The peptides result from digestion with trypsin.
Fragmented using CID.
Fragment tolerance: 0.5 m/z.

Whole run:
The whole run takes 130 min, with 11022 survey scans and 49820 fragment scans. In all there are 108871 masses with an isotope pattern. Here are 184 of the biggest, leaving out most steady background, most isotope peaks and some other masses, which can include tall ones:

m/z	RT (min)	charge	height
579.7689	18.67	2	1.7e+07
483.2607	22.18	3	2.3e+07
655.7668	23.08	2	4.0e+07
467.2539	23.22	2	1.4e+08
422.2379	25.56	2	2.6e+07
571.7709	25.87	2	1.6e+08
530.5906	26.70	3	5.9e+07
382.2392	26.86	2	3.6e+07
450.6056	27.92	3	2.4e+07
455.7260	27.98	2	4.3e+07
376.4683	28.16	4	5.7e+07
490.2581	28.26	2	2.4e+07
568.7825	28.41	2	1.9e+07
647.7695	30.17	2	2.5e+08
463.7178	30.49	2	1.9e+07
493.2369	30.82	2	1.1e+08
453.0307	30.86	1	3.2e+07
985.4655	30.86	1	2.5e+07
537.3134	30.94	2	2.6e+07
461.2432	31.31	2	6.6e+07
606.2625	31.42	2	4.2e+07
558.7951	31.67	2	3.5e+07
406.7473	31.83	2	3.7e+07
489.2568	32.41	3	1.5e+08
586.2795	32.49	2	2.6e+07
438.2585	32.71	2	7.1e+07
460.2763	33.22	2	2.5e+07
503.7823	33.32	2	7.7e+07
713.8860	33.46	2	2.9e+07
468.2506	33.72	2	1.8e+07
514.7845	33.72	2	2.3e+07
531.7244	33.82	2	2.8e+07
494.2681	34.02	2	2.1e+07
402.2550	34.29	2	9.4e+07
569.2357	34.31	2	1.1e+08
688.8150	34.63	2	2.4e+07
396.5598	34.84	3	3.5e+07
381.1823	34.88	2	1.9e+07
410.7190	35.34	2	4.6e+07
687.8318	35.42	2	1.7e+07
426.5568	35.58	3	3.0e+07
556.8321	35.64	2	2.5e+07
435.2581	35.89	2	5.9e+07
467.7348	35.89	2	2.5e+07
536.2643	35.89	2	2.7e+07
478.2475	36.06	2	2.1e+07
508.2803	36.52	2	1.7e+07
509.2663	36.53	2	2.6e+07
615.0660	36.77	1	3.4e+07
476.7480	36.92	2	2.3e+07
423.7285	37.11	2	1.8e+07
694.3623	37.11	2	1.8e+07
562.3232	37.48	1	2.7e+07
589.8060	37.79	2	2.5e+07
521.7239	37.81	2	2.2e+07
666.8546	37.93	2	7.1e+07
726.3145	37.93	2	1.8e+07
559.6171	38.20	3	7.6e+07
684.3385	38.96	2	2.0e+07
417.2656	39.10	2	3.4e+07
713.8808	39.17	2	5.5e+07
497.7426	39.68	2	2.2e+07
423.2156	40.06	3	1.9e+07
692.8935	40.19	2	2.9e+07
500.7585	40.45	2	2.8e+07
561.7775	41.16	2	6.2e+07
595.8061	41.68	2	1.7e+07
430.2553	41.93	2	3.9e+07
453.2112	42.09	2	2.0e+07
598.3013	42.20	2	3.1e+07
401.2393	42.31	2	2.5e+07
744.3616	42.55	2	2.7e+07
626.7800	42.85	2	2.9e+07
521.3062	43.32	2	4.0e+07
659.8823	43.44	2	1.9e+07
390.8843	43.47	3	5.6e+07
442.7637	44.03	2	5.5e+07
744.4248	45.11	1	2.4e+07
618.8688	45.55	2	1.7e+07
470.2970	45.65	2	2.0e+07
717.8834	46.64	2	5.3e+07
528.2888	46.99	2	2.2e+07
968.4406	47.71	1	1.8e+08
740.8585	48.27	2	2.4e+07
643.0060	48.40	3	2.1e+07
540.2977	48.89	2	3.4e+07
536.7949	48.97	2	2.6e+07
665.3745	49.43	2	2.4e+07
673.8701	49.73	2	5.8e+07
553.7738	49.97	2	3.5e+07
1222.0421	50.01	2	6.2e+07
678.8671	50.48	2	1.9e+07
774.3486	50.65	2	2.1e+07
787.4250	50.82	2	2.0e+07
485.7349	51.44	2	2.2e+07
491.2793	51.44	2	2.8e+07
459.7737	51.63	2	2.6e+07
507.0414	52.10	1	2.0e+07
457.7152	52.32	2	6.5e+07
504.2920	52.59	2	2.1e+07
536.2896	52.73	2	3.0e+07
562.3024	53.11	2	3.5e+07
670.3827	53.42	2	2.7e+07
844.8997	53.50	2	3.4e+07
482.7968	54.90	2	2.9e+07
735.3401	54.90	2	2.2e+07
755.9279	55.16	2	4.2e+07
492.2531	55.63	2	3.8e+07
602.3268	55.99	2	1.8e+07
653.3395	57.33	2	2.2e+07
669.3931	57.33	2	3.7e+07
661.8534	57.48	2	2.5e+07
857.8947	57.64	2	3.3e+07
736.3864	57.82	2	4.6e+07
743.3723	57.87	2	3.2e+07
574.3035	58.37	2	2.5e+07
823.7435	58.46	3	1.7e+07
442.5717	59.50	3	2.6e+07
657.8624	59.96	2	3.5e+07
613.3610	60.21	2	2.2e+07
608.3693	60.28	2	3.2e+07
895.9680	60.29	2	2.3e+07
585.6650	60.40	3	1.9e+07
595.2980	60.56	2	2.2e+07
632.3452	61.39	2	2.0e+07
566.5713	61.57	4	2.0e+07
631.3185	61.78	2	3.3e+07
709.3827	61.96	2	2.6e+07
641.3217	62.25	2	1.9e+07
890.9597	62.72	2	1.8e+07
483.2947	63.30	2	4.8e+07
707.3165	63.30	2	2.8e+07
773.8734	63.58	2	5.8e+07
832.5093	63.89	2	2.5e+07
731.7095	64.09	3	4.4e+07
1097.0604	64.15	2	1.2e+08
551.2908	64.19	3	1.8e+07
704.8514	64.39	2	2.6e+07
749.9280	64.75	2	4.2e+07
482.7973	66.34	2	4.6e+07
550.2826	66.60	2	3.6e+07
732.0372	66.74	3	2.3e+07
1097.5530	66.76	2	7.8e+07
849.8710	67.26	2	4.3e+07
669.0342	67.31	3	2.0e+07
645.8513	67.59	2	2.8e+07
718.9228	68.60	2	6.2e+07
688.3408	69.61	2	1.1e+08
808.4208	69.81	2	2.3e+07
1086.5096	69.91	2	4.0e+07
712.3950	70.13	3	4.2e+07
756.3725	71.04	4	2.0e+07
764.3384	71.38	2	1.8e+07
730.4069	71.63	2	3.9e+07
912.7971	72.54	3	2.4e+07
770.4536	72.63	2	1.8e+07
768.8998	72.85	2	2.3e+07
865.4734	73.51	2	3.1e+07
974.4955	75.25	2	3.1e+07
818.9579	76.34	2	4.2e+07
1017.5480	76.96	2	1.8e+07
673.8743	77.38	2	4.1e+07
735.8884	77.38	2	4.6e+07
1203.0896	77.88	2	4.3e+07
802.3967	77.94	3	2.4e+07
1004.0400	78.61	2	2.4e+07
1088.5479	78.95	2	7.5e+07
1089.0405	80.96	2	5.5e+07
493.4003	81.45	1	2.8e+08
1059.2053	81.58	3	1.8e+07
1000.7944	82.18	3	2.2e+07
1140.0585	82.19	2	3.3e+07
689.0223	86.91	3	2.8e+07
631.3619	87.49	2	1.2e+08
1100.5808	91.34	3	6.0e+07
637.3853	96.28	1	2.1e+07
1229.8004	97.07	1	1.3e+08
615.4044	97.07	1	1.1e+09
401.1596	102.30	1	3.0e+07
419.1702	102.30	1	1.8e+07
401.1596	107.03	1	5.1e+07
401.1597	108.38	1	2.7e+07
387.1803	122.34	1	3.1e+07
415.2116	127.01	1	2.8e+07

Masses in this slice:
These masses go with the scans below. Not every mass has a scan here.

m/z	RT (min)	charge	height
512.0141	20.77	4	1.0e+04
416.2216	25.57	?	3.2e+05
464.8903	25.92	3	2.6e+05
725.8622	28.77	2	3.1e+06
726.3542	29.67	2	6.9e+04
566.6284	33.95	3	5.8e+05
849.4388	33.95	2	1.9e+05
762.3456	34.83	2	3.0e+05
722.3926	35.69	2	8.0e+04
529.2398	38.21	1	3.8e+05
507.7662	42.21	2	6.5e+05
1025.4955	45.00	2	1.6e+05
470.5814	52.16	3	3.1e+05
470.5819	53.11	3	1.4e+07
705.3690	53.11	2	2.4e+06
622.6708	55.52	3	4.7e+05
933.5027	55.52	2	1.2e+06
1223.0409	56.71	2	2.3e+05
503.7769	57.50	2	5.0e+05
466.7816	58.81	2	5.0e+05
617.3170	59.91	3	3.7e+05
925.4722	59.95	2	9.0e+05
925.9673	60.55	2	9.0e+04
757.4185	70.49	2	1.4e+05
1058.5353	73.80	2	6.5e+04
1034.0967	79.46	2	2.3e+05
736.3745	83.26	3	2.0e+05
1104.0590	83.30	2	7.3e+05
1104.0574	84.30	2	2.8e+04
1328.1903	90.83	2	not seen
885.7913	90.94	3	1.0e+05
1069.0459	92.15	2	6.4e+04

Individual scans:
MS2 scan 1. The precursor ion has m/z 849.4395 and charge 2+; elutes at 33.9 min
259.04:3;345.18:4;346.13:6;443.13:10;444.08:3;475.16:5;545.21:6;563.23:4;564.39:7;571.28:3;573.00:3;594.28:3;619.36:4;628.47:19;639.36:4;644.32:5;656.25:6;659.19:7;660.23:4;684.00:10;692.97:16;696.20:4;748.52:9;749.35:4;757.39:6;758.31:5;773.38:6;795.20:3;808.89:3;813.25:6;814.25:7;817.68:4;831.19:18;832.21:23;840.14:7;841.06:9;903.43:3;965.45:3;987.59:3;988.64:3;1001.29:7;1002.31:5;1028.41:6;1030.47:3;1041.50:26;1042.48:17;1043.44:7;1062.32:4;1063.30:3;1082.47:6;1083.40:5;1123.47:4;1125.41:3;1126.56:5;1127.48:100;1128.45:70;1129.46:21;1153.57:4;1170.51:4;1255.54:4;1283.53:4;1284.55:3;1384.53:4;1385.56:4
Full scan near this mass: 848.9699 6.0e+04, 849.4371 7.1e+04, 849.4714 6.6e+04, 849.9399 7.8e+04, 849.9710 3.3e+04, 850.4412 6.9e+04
Ions assigned: 345.18 y_3, 545.21 y_5, 644.32 y_6, 773.38 y_7, 1030.47 y_9, 1127.48 y_10, 564.39 y_10^2, 1255.54 y_11, 628.47 y_11^2, 1384.53 y_12, 692.97 y_12^2, 757.39 y_13^2, 443.13 b_4, 571.28 b_5, 1153.57 b_10, 684.00 y_12-H2O^2, 748.52 y_13-H2O^2, 444.08 b_4 M+1, 1128.45 y_10 M+1, 1385.56 y_12 M+1
Leading candidate: ALEEKPQEEVAEVAR
Confidence: confident

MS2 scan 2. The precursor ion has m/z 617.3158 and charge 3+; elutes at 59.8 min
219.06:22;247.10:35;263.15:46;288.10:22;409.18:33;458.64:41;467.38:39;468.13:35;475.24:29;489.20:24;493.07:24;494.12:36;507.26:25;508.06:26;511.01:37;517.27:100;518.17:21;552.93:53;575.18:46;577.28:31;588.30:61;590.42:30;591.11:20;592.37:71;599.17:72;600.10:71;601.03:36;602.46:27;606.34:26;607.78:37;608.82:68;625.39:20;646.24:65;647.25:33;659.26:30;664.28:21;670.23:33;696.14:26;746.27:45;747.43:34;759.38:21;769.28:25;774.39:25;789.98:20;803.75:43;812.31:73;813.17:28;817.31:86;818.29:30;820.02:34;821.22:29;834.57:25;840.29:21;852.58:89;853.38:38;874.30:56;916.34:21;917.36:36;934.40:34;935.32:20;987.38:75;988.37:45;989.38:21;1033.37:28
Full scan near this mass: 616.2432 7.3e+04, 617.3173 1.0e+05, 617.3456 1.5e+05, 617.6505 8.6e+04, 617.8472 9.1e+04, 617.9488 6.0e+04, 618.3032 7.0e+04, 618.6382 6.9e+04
Ions assigned: 489.20 y_4, 746.27 y_6, 817.31 y_7, 916.34 y_8, 812.31 y_14^2, 934.40 b_8, 1033.37 b_9, 517.27 b_9^2, 552.93 b_10^2, 852.58 b_15^2, 458.64 y_8^2 or b_8-H2O^2, 818.29 y_7 M+1, 935.32 b_8 M+1
Leading candidate: LLEYGNMLVAEQENVK
Confidence: probable

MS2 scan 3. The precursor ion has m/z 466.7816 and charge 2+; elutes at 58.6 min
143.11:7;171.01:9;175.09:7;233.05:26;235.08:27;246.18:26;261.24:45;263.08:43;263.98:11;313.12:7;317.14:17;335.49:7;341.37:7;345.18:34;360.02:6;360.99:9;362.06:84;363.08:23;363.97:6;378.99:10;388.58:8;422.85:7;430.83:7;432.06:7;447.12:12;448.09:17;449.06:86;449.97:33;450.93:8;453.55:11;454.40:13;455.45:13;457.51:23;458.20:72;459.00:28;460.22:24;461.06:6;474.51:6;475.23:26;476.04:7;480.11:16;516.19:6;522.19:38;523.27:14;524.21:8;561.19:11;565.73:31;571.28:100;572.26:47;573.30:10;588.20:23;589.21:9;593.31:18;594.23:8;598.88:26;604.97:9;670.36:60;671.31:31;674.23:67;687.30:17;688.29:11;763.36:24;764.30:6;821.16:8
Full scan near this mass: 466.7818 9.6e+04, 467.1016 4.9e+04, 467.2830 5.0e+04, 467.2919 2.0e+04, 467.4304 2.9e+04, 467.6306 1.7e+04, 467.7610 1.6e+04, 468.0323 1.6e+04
Ions assigned: 175.09 y_1, 246.18 y_2, 345.18 y_3, 458.20 y_4, 571.28 y_5, 670.36 y_6, 263.08 b_2, 362.06 b_3, 475.23 b_4, 588.20 b_5, 687.30 b_6, 235.08 a_2, 447.12 a_4, 363.08 b_3 M+1, 459.00 y_4 M+1, 476.04 b_4 M+1, 572.26 y_5 M+1, 589.21 b_5 M+1, 671.31 y_6 M+1
Leading candidate: DFVILVAR
Confidence: confident

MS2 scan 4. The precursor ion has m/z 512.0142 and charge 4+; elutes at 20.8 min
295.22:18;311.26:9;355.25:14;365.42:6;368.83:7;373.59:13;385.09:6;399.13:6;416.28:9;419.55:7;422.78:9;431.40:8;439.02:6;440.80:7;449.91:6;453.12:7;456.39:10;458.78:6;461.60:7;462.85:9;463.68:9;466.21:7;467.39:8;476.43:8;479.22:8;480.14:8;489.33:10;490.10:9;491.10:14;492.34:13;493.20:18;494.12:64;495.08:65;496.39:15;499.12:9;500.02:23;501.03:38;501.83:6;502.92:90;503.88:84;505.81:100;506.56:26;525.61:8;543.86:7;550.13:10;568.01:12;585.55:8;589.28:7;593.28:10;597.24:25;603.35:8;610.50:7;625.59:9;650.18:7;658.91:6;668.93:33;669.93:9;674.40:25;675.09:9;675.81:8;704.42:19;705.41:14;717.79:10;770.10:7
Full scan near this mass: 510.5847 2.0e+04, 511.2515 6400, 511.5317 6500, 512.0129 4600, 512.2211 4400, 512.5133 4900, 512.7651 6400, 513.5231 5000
Ions assigned: 489.33 y_4, 568.01 y_10^2, 625.59 y_11^2, 668.93 y_12^2, 704.42 y_13^2, 355.25 b_6^2, 456.39 b_8^2, 500.02 b_9^2
Leading candidate: KIHQMASDSSVDQETIKK
Confidence: confident

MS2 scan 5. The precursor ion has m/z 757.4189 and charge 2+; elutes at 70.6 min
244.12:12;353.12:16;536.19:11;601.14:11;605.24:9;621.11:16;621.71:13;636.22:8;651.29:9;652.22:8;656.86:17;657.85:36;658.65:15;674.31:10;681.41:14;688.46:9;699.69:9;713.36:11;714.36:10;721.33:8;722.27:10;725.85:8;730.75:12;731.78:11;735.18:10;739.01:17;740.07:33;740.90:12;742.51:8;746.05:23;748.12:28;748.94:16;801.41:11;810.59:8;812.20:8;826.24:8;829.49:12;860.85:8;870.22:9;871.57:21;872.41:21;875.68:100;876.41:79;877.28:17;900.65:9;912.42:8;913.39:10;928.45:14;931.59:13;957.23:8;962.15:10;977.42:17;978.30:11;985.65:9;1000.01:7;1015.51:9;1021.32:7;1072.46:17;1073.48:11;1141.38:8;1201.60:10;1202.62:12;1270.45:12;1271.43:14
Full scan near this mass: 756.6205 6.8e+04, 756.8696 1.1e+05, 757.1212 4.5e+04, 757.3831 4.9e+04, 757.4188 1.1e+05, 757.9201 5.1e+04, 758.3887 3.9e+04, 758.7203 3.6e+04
Ions assigned: 244.12 y_2, 688.46 y_6, 801.41 y_7, 900.65 y_8, 1072.46 y_10, 1201.60 y_11, 657.85 y_12^2, 713.36 b_7, 826.24 b_8, 913.39 b_9, 601.14 y_5 or y_11^2, 1073.48 y_10 M+1
Leading candidate: AQIEN[+0.9840]GVLSIMIPK
Confidence: confident

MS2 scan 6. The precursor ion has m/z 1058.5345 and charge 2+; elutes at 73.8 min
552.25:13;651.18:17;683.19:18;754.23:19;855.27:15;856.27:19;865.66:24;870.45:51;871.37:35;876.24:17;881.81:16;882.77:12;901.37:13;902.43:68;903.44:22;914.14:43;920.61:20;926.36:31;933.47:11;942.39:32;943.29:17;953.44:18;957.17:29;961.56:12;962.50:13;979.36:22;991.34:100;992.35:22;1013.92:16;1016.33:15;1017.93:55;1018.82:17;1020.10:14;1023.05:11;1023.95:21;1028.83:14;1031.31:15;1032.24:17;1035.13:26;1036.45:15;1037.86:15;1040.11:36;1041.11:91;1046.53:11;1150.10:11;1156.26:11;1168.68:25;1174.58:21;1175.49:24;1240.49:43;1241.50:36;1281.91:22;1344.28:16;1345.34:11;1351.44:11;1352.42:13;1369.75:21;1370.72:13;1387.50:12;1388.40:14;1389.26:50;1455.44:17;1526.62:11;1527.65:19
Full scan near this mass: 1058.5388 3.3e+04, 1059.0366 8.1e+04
Ions assigned: 552.25 y_4, 683.19 y_5, 754.23 y_6, 855.27 y_7, 942.39 y_8, 1240.49 y_11, 1526.62 y_14, 876.24 b_8, 933.47 b_9, 1174.58 b_11, 943.29 y_8 M+1, 1241.50 y_11 M+1
Leading candidate: YAEILASQGQLSTAMEYLK
Confidence: probable

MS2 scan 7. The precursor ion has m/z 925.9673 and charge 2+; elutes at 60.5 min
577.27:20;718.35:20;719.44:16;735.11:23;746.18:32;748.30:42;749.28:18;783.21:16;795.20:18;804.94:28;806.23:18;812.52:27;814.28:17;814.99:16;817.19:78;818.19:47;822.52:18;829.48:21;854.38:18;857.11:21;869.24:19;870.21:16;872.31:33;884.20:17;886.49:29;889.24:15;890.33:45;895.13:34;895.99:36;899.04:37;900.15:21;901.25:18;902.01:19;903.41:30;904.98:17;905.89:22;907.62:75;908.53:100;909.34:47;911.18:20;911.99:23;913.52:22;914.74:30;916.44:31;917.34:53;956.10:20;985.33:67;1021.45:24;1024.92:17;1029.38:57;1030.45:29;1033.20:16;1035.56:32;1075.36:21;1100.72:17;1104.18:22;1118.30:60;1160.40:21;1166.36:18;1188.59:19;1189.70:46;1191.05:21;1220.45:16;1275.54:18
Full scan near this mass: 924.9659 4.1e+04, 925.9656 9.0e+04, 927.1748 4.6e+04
Against scan 2, this peptide measures about 0.99 Da heavier. Shared peaks include that scan's y_6, y_7 and y_8.
Ions assigned: 746.18 y_6, 817.19 y_7, 916.44 y_8, 1029.38 y_9, 1160.40 y_10, 1275.54 y_11, 748.30 y_13^2, 869.24 y_15^2, 818.19 y_7 M+1, 1030.45 y_9 M+1
Leading candidate: LLEYGN[+0.9840]MLVAEQENVK
Confidence: likely
Other contenders: LLEYGNMLVAEQEN[+0.9840]VK (unlikely); LLEYGNMLVAEQ[+0.9840]ENVK (unlikely)
The site of the modification is ambiguous.

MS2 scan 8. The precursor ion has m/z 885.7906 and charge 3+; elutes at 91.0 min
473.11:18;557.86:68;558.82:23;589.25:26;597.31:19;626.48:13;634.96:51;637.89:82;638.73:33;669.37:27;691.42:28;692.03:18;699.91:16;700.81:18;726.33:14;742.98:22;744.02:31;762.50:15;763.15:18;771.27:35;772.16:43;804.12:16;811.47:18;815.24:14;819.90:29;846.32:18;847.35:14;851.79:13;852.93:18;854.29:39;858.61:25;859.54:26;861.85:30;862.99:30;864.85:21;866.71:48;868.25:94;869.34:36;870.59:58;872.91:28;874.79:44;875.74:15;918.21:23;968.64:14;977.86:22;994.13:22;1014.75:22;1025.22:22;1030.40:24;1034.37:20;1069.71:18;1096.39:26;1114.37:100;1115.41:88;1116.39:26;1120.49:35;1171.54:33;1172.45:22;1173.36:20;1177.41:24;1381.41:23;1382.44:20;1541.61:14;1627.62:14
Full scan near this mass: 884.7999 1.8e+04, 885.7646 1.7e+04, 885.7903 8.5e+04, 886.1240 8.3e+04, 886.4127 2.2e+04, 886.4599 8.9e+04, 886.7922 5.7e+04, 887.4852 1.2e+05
Ions assigned: 589.25 y_5, 1114.37 y_10, 557.86 y_10^2, 637.89 y_11^2, 742.98 y_13^2, 994.13 y_18^2, 669.37 b_6, 1171.54 b_11, 634.96 b_12^2, 691.42 b_13^2, 1541.61 b_14, 771.27 b_14^2, 819.90 b_15^2, 977.86 b_18^2, 1034.37 b_19^2, 1069.71 b_20^2, 762.50 b_14-H2O^2, 968.64 b_18-H2O^2, 1025.22 b_19-H2O^2, 918.21 y_8 or b_17-H2O^2, 1115.41 y_10 M+1, 1172.45 b_11 M+1
Leading candidate: VPVLFITGDNDPLC[+57.0215]PVDTLAELEK
Confidence: probable

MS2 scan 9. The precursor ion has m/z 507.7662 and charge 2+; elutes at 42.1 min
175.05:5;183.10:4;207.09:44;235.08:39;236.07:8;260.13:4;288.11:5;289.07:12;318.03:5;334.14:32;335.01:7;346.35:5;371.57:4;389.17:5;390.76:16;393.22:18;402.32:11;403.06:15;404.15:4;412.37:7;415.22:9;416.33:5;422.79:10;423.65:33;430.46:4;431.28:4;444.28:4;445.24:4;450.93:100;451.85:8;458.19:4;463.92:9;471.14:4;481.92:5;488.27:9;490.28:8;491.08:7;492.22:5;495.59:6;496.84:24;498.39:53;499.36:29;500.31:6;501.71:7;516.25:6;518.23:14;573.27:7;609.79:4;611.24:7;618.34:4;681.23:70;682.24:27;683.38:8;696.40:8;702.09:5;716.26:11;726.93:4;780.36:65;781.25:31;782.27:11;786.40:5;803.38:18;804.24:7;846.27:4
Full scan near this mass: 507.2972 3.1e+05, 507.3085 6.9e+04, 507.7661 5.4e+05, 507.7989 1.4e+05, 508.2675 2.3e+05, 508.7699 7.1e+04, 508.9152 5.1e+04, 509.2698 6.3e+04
Ions assigned: 175.05 y_1, 288.11 y_2, 389.17 y_3, 518.23 y_4, 681.23 y_5, 780.36 y_6, 390.76 y_6^2, 235.08 b_2, 334.14 b_3, 207.09 a_2, 498.39 parent-H2O^2, 682.24 y_5 M+1, 781.25 y_6 M+1
Leading candidate: SFVYETLR
Confidence: confident

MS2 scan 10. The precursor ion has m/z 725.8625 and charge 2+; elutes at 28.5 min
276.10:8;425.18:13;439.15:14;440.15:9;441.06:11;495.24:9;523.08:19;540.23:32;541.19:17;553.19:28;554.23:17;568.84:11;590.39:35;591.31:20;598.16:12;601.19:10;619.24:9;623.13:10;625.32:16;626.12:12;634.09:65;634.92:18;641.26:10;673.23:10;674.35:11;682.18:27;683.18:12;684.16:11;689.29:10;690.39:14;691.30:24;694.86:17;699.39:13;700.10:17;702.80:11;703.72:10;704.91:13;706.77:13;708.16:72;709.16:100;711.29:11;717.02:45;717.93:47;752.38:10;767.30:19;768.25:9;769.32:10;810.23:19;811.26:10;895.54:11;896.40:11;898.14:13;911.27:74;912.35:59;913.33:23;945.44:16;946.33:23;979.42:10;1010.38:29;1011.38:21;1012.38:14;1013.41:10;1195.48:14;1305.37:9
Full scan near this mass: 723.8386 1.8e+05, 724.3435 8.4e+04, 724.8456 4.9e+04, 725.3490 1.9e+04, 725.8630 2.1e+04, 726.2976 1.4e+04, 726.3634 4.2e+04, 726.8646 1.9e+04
Ions assigned: 276.10 y_2, 439.15 y_3, 553.19 y_4, 682.18 y_5, 810.23 y_6, 911.27 y_7, 1010.38 y_8, 1195.48 y_10, 598.16 y_10^2, 634.09 y_11^2, 690.39 y_12^2, 441.06 b_5, 540.23 b_6, 641.26 b_7, 769.32 b_8, 752.38 b_8-NH3, 717.02 parent-H2O^2, 683.18 y_5 M+1, 811.26 y_6 M+1, 1011.38 y_8 M+1
Leading candidate: ALAGQVTQENYEK
Confidence: confident

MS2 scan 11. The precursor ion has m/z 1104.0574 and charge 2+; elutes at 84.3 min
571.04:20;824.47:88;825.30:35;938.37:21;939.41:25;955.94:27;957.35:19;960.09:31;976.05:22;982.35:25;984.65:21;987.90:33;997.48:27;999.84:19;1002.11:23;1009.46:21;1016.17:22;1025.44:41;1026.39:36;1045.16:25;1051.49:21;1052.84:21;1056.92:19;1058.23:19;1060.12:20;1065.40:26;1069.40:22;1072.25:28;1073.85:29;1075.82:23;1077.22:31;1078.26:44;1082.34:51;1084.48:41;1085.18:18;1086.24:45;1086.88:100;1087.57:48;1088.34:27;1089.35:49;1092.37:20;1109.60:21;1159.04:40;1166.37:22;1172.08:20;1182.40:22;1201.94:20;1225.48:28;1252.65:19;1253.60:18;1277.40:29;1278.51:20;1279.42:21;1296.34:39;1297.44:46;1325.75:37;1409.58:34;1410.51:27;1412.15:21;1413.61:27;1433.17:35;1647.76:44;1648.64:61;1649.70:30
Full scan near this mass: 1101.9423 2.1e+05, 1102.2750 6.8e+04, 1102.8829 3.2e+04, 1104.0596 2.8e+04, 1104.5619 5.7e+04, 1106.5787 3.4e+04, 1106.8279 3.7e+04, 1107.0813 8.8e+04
Ions assigned: 938.37 y_8, 1025.44 y_9, 1225.48 y_11, 1296.34 y_12, 1409.58 y_13, 939.41 y_18^2, 571.04 b_5, 982.35 b_10, 1182.40 b_12, 1279.42 y_12-NH3, 1252.65 b_13-NH3, 1253.60 b_13-NH3 M+1, 1410.51 y_13 M+1
Leading candidate: LDTQLGGLLAEASLEEDFTGK
Confidence: probable

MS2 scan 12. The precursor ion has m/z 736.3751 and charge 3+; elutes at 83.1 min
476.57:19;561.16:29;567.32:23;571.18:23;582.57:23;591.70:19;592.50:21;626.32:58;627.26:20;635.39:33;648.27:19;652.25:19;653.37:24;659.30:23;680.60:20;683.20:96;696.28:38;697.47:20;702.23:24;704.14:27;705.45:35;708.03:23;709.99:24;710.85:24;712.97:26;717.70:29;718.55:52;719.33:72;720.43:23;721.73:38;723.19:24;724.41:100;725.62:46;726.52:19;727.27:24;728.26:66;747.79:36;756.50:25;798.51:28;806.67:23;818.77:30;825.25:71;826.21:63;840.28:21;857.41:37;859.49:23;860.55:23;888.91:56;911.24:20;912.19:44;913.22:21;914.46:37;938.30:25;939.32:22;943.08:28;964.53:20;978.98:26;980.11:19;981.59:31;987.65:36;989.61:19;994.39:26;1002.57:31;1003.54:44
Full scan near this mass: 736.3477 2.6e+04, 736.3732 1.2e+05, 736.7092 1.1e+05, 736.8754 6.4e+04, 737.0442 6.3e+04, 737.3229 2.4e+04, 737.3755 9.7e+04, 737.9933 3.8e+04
Ions assigned: 567.32 y_5, 696.28 y_6, 825.25 y_7, 938.30 y_8, 705.45 y_13^2, 818.77 y_16^2, 571.18 b_5, 798.51 b_8, 635.39 b_13^2, 756.50 b_15^2, 1002.57 b_19^2, 697.47 y_6 M+1
Leading candidate: LDTQLGGLLAEASLEEDFTGK
Confidence: probable

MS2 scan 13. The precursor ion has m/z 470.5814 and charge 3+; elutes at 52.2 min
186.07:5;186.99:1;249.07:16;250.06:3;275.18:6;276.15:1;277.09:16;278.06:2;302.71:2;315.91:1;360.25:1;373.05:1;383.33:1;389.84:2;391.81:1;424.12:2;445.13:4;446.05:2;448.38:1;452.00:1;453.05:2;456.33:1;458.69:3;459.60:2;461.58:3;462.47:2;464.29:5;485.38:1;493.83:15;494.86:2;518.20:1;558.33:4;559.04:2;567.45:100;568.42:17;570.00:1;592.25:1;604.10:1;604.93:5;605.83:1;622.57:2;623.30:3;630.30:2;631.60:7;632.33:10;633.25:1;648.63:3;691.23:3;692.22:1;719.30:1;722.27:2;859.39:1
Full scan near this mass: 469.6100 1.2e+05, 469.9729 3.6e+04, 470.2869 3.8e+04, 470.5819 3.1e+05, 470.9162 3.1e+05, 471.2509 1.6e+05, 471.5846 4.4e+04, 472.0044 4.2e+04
Ions assigned: 275.18 y_2, 493.83 y_9^2, 567.45 y_10^2, 277.09 b_2, 424.12 b_3, 691.23 b_6, 558.33 y_10-H2O^2, 249.07 a_2, 632.33 b_11^2 or y_11^2, 692.22 b_6 M+1
Leading candidate: FEFPAVDTLDKK
Confidence: confident

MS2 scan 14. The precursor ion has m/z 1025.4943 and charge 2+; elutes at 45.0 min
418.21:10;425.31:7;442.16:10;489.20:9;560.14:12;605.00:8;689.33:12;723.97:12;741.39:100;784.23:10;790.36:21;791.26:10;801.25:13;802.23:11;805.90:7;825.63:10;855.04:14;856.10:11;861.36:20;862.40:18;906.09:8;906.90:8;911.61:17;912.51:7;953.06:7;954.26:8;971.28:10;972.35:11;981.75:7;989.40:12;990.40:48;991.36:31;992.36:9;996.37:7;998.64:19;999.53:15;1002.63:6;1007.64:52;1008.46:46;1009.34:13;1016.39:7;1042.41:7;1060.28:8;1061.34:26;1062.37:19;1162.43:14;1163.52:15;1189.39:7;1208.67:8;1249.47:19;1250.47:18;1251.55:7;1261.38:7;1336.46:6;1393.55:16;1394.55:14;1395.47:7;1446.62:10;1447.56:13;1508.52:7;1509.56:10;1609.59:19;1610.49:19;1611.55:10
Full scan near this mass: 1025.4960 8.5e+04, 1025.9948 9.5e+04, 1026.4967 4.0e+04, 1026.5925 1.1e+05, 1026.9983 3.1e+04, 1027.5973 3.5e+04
Ions assigned: 418.21 y_4, 489.20 y_5, 560.14 y_6, 689.33 y_7, 790.36 y_8, 861.36 y_9, 990.40 y_10, 1061.34 y_11, 1162.43 y_12, 1249.47 y_13, 1336.46 y_14, 1393.55 y_15, 1508.52 y_16, 1609.59 y_17, 855.04 y_18^2, 911.61 y_19^2, 801.25 b_8, 989.40 b_10, 1060.28 b_11, 1189.39 b_12, 784.23 b_8-NH3, 971.28 b_10-H2O, 1042.41 b_11-H2O, 1016.39 parent-H2O^2, 791.26 y_8 M+1, 991.36 y_10 M+1, 1062.37 y_11 M+1, 1250.47 y_13 M+1, 1394.55 y_15 M+1, 1610.49 y_17 M+1
Leading candidate: EVLVTDGSSTAEATEAAEAAK
Confidence: confident

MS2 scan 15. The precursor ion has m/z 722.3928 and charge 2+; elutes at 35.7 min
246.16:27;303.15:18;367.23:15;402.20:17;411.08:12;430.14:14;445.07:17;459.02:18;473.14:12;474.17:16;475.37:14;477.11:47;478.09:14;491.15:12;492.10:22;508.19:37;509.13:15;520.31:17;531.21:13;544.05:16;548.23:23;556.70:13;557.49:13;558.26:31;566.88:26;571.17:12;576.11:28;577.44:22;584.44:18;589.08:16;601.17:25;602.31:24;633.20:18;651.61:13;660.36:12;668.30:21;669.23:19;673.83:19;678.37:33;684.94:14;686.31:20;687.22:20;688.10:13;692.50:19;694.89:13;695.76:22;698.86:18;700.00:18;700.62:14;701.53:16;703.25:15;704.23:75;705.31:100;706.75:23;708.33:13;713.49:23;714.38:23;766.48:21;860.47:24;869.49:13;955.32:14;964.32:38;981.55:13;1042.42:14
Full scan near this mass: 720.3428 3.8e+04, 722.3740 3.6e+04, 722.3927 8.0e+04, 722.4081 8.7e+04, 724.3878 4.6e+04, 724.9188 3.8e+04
Ions assigned: 303.15 y_2, 402.20 y_3, 473.14 y_4, 860.47 y_8, 584.44 b_5, 1042.42 b_10, 713.49 parent-H2O^2
Leading candidate: IEEVITSQAAVQR
Confidence: probable

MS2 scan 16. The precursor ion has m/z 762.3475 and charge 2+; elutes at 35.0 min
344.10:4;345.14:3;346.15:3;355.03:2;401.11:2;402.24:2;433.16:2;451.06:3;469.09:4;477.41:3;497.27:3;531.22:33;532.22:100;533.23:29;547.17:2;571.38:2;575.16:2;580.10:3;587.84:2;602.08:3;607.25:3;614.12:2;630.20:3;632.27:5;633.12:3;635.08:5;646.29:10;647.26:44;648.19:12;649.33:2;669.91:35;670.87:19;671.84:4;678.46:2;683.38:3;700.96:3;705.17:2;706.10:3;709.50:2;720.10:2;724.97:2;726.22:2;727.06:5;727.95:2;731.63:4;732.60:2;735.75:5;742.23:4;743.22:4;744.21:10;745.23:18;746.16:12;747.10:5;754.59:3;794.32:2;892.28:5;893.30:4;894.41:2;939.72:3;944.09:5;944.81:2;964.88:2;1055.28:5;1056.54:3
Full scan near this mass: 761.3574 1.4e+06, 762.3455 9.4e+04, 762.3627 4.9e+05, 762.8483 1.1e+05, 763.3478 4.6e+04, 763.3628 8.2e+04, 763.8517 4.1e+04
Ions assigned: 346.15 y_4, 433.16 y_5, 580.10 y_6, 892.28 y_9, 1055.28 y_10, 669.91 y_13^2, 469.09 b_6, 632.27 b_7, 451.06 b_6-H2O, 614.12 b_7-H2O, 742.23 b_8-H2O
Leading candidate: GGAPADYQPSFSGGGR
Confidence: probable

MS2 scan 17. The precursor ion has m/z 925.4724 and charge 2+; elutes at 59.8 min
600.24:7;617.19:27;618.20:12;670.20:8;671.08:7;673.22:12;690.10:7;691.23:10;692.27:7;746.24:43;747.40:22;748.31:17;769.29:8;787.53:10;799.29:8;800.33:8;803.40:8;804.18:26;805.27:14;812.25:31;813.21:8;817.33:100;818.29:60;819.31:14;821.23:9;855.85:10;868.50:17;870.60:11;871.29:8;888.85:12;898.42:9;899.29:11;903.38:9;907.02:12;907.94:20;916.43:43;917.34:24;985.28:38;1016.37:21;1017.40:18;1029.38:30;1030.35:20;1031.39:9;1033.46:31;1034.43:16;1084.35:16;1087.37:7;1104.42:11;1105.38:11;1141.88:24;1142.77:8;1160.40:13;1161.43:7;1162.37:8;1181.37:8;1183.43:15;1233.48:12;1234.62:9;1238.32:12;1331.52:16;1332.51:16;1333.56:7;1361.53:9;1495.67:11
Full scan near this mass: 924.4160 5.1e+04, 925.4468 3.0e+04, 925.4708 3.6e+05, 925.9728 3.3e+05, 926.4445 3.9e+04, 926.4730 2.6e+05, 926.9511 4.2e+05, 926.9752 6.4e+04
The same neutral mass as scan 2, in a different charge state and at about the same time. Shared peaks include scan 2's b_9, y_6, y_7 and y_14^2.
Ions assigned: 617.19 y_5, 746.24 y_6, 817.33 y_7, 1029.38 y_9, 1160.40 y_10, 1331.52 y_12, 812.25 y_14^2, 690.10 b_6, 821.23 b_7, 1033.46 b_9, 1104.42 b_10, 1233.48 b_11, 1361.53 b_12, 600.24 y_5-NH3, 799.29 y_7-H2O, 899.29 y_8-NH3, 673.22 b_6-NH3, 804.18 b_7-NH3, 1016.37 b_9-NH3, 1087.37 b_10-NH3, 618.20 y_5 M+1, 747.40 y_6 M+1, 805.27 b_7-NH3 M+1, 818.29 y_7 M+1, 1030.35 y_9 M+1, 1034.43 b_9 M+1, 1161.43 y_10 M+1, 1234.62 b_11 M+1, 1332.51 y_12 M+1
Leading candidate: LLEYGNMLVAEQENVK
Confidence: confident

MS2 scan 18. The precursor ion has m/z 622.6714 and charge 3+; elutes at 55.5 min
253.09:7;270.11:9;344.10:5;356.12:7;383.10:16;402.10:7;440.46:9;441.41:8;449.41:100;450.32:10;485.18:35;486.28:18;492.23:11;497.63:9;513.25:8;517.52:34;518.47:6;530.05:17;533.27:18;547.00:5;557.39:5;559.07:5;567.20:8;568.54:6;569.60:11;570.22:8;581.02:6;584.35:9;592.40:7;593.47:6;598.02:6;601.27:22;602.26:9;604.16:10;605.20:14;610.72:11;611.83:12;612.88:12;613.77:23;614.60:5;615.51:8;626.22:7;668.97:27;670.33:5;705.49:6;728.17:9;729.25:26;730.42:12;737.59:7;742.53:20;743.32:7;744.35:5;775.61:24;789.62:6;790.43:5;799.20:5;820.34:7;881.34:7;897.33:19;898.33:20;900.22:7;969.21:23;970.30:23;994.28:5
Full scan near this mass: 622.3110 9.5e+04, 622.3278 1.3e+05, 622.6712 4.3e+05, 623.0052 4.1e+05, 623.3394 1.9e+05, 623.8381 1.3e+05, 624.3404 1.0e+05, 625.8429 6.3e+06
Ions assigned: 402.10 y_3, 530.05 y_4, 601.27 y_5, 729.25 y_6, 897.33 y_8, 592.40 y_11^2, 742.53 y_14^2, 383.10 b_4, 626.22 b_6, 898.33 b_9, 668.97 b_14^2, 611.83 y_12-H2O^2, 881.34 b_9-NH3, 270.11 b_3 or y_2-H2O, 449.41 b_9^2 or y_8^2, 485.18 b_10^2 or y_9^2, 602.26 y_5 M+1, 730.42 y_6 M+1
Leading candidate: IGVIGWGSQAPAQAQNLR
Confidence: confident

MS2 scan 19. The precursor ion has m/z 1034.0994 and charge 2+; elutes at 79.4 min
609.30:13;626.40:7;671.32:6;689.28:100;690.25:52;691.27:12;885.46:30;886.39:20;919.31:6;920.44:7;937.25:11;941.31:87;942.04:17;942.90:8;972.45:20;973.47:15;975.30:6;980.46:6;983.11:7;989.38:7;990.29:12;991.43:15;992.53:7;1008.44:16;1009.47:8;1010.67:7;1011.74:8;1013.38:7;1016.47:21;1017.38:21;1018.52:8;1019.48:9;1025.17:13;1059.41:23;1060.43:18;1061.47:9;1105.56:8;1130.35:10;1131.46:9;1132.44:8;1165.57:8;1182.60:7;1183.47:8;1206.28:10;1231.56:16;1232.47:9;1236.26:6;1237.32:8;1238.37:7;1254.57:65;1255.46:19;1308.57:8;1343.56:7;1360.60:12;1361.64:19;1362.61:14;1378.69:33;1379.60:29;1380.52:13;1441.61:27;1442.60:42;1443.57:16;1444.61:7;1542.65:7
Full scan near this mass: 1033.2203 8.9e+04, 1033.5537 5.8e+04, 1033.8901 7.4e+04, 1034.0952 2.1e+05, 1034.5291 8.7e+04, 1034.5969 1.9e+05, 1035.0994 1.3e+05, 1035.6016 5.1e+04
Ions assigned: 689.28 y_6, 885.46 y_8, 972.45 y_9, 1059.41 y_10, 1231.56 y_12, 1441.61 y_14, 1542.65 y_15, 942.04 y_18^2, 626.40 b_6, 1008.44 b_10, 1182.60 b_12, 1378.69 b_14, 671.32 y_6-H2O, 609.30 b_6-NH3, 919.31 b_9-H2O, 920.44 b_9-NH3, 991.43 b_10-NH3, 1165.57 b_12-NH3, 1360.60 b_14-H2O, 1361.64 b_14-NH3, 980.46 a_10, 1025.17 parent-H2O^2, 690.25 y_6 M+1, 886.39 y_8 M+1, 973.47 y_9 M+1, 992.53 b_10-NH3 M+1, 1009.47 b_10 M+1, 1060.43 y_10 M+1, 1232.47 y_12 M+1, 1362.61 b_14-NH3 M+1, 1379.60 b_14 M+1
Leading candidate: LAILNTPLTASSPVPGLFQK
Confidence: probable

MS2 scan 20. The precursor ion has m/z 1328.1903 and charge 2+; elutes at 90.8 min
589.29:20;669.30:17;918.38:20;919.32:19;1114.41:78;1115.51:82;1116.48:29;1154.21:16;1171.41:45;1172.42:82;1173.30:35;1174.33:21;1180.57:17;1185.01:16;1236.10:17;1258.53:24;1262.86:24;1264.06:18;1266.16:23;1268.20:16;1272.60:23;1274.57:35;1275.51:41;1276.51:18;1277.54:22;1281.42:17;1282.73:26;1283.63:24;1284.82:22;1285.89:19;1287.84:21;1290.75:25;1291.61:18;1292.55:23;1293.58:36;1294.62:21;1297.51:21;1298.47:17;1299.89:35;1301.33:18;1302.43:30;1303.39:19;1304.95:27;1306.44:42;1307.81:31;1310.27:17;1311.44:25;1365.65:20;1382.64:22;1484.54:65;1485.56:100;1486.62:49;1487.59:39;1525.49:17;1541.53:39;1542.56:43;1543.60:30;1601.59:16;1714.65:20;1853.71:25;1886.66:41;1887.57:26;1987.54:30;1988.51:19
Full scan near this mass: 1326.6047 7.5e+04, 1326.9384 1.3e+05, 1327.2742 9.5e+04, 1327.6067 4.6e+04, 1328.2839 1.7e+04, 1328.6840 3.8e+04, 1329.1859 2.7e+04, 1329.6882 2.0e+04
Same neutral mass as scan 8, in a different charge state and at about the same time. Shared peaks include scan 8's b_6, b_11, b_14, y_5 and y_10.
Ions assigned: 589.29 y_5, 918.38 y_8, 1114.41 y_10, 1274.57 y_11, 1484.54 y_13, 1180.57 y_21^2, 669.30 b_6, 1171.41 b_11, 1541.53 b_14, 1542.56 b_14 M+1
Leading candidate: VPVLFITGDNDPLC[+57.0215]PVDTLAELEK
Confidence: probable

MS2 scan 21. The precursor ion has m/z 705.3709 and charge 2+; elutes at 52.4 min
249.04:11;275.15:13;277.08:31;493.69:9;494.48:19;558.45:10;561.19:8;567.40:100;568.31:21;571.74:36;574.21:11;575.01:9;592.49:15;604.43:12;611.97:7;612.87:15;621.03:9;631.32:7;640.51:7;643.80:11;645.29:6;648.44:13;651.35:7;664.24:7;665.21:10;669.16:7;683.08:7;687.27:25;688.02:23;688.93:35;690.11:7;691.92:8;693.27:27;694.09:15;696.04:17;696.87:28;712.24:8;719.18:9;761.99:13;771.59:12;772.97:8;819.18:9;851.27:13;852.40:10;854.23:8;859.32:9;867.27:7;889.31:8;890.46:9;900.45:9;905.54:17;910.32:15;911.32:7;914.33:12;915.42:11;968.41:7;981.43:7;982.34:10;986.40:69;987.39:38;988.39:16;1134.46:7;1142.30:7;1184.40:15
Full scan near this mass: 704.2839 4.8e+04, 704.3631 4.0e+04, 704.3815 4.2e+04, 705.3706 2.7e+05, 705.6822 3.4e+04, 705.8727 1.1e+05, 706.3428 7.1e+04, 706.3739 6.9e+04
The same neutral mass as scan 13, at another charge and at about the same time. Shared peaks include that scan's b_2, y_2, y_9^2 and y_10^2.
Ions assigned: 275.15 y_2, 604.43 y_5, 719.18 y_6, 986.40 y_9, 493.69 y_9^2, 567.40 y_10^2, 277.08 b_2, 592.49 b_5, 968.41 y_9-H2O, 574.21 b_5-H2O, 249.04 a_2, 889.31 b_8-H2O or y_8, 987.39 y_9 M+1
Leading candidate: FEFPAVDTLDKK
Confidence: confident

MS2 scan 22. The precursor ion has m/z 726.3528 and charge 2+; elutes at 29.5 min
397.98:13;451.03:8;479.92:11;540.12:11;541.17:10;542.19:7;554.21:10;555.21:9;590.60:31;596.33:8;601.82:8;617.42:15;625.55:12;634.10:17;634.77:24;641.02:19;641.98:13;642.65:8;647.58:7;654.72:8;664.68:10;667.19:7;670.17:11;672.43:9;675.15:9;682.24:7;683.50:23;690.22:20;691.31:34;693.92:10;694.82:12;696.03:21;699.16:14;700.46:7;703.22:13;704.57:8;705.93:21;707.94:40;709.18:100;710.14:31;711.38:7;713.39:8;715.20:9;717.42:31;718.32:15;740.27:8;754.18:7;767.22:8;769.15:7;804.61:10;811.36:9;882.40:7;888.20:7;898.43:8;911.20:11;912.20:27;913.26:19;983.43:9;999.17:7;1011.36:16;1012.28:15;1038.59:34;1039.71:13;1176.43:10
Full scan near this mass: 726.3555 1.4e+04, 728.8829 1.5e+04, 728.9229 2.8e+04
Ions assigned: 554.21 y_4, 811.36 y_6, 912.20 y_7, 1011.36 y_8, 691.31 y_12^2, 540.12 b_6, 769.15 b_8, 898.43 b_9, 1176.43 b_11, 717.42 parent-H2O^2, 913.26 y_7 M+1
Leading candidate: ALAGQVTQEN[+0.9840]YEK
Confidence: probable

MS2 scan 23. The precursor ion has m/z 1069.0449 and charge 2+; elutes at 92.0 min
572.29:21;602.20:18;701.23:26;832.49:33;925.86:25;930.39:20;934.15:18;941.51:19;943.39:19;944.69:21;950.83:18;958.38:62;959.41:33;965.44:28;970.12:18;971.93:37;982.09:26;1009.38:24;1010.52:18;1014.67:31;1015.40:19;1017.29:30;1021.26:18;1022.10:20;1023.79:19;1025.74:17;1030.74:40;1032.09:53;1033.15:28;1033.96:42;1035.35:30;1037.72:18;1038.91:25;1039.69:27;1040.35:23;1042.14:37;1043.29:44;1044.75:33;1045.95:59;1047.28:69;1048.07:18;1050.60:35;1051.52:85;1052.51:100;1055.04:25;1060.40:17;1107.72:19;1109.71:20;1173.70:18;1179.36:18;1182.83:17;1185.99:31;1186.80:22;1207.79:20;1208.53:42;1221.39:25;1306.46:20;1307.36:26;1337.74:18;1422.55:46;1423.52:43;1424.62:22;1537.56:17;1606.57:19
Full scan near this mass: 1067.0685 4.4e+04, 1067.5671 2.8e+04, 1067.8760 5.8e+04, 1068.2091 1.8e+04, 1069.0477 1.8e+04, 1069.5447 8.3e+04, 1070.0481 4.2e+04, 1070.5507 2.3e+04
Ions assigned: 572.29 y_5, 701.23 y_6, 958.38 y_9, 1307.36 y_12, 1422.55 y_13, 1606.57 y_15, 982.09 y_18^2, 1025.74 y_19^2, 602.20 b_6, 1032.09 b_10, 1179.36 b_11, 959.41 y_9 M+1, 1033.15 b_10 M+1, 1423.52 y_13 M+1
Leading candidate: SSLGWAIDSDFGSLEALIQK
Confidence: confident

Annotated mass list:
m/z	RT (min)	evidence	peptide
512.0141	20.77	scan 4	KIHQMASDSSVDQETIKK
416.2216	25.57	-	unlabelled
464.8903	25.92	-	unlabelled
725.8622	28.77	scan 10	ALAGQVTQENYEK
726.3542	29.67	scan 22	ALAGQVTQEN[+0.9840]YEK
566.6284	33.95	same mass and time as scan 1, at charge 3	ALEEKPQEEVAEVAR
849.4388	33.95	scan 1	ALEEKPQEEVAEVAR
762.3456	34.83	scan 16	GGAPADYQPSFSGGGR
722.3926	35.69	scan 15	IEEVITSQAAVQR
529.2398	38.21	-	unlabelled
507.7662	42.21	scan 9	SFVYETLR
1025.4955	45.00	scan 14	EVLVTDGSSTAEATEAAEAAK
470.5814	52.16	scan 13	FEFPAVDTLDKK
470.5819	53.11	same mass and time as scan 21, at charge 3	FEFPAVDTLDKK
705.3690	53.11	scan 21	FEFPAVDTLDKK
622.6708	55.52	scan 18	IGVIGWGSQAPAQAQNLR
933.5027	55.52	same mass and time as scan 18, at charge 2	IGVIGWGSQAPAQAQNLR
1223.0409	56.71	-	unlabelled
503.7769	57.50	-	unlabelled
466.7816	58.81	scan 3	DFVILVAR
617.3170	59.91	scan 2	LLEYGNMLVAEQENVK
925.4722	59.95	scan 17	LLEYGNMLVAEQENVK
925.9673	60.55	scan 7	LLEYGN[+0.9840]MLVAEQENVK (site uncertain)
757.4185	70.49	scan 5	AQIEN[+0.9840]GVLSIMIPK
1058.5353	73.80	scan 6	YAEILASQGQLSTAMEYLK
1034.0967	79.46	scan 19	LAILNTPLTASSPVPGLFQK
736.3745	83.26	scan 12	LDTQLGGLLAEASLEEDFTGK
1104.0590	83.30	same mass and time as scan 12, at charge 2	LDTQLGGLLAEASLEEDFTGK
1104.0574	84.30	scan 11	LDTQLGGLLAEASLEEDFTGK
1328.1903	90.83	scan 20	VPVLFITGDNDPLC[+57.0215]PVDTLAELEK
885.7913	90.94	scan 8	VPVLFITGDNDPLC[+57.0215]PVDTLAELEK
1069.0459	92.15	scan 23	SSLGWAIDSDFGSLEALIQK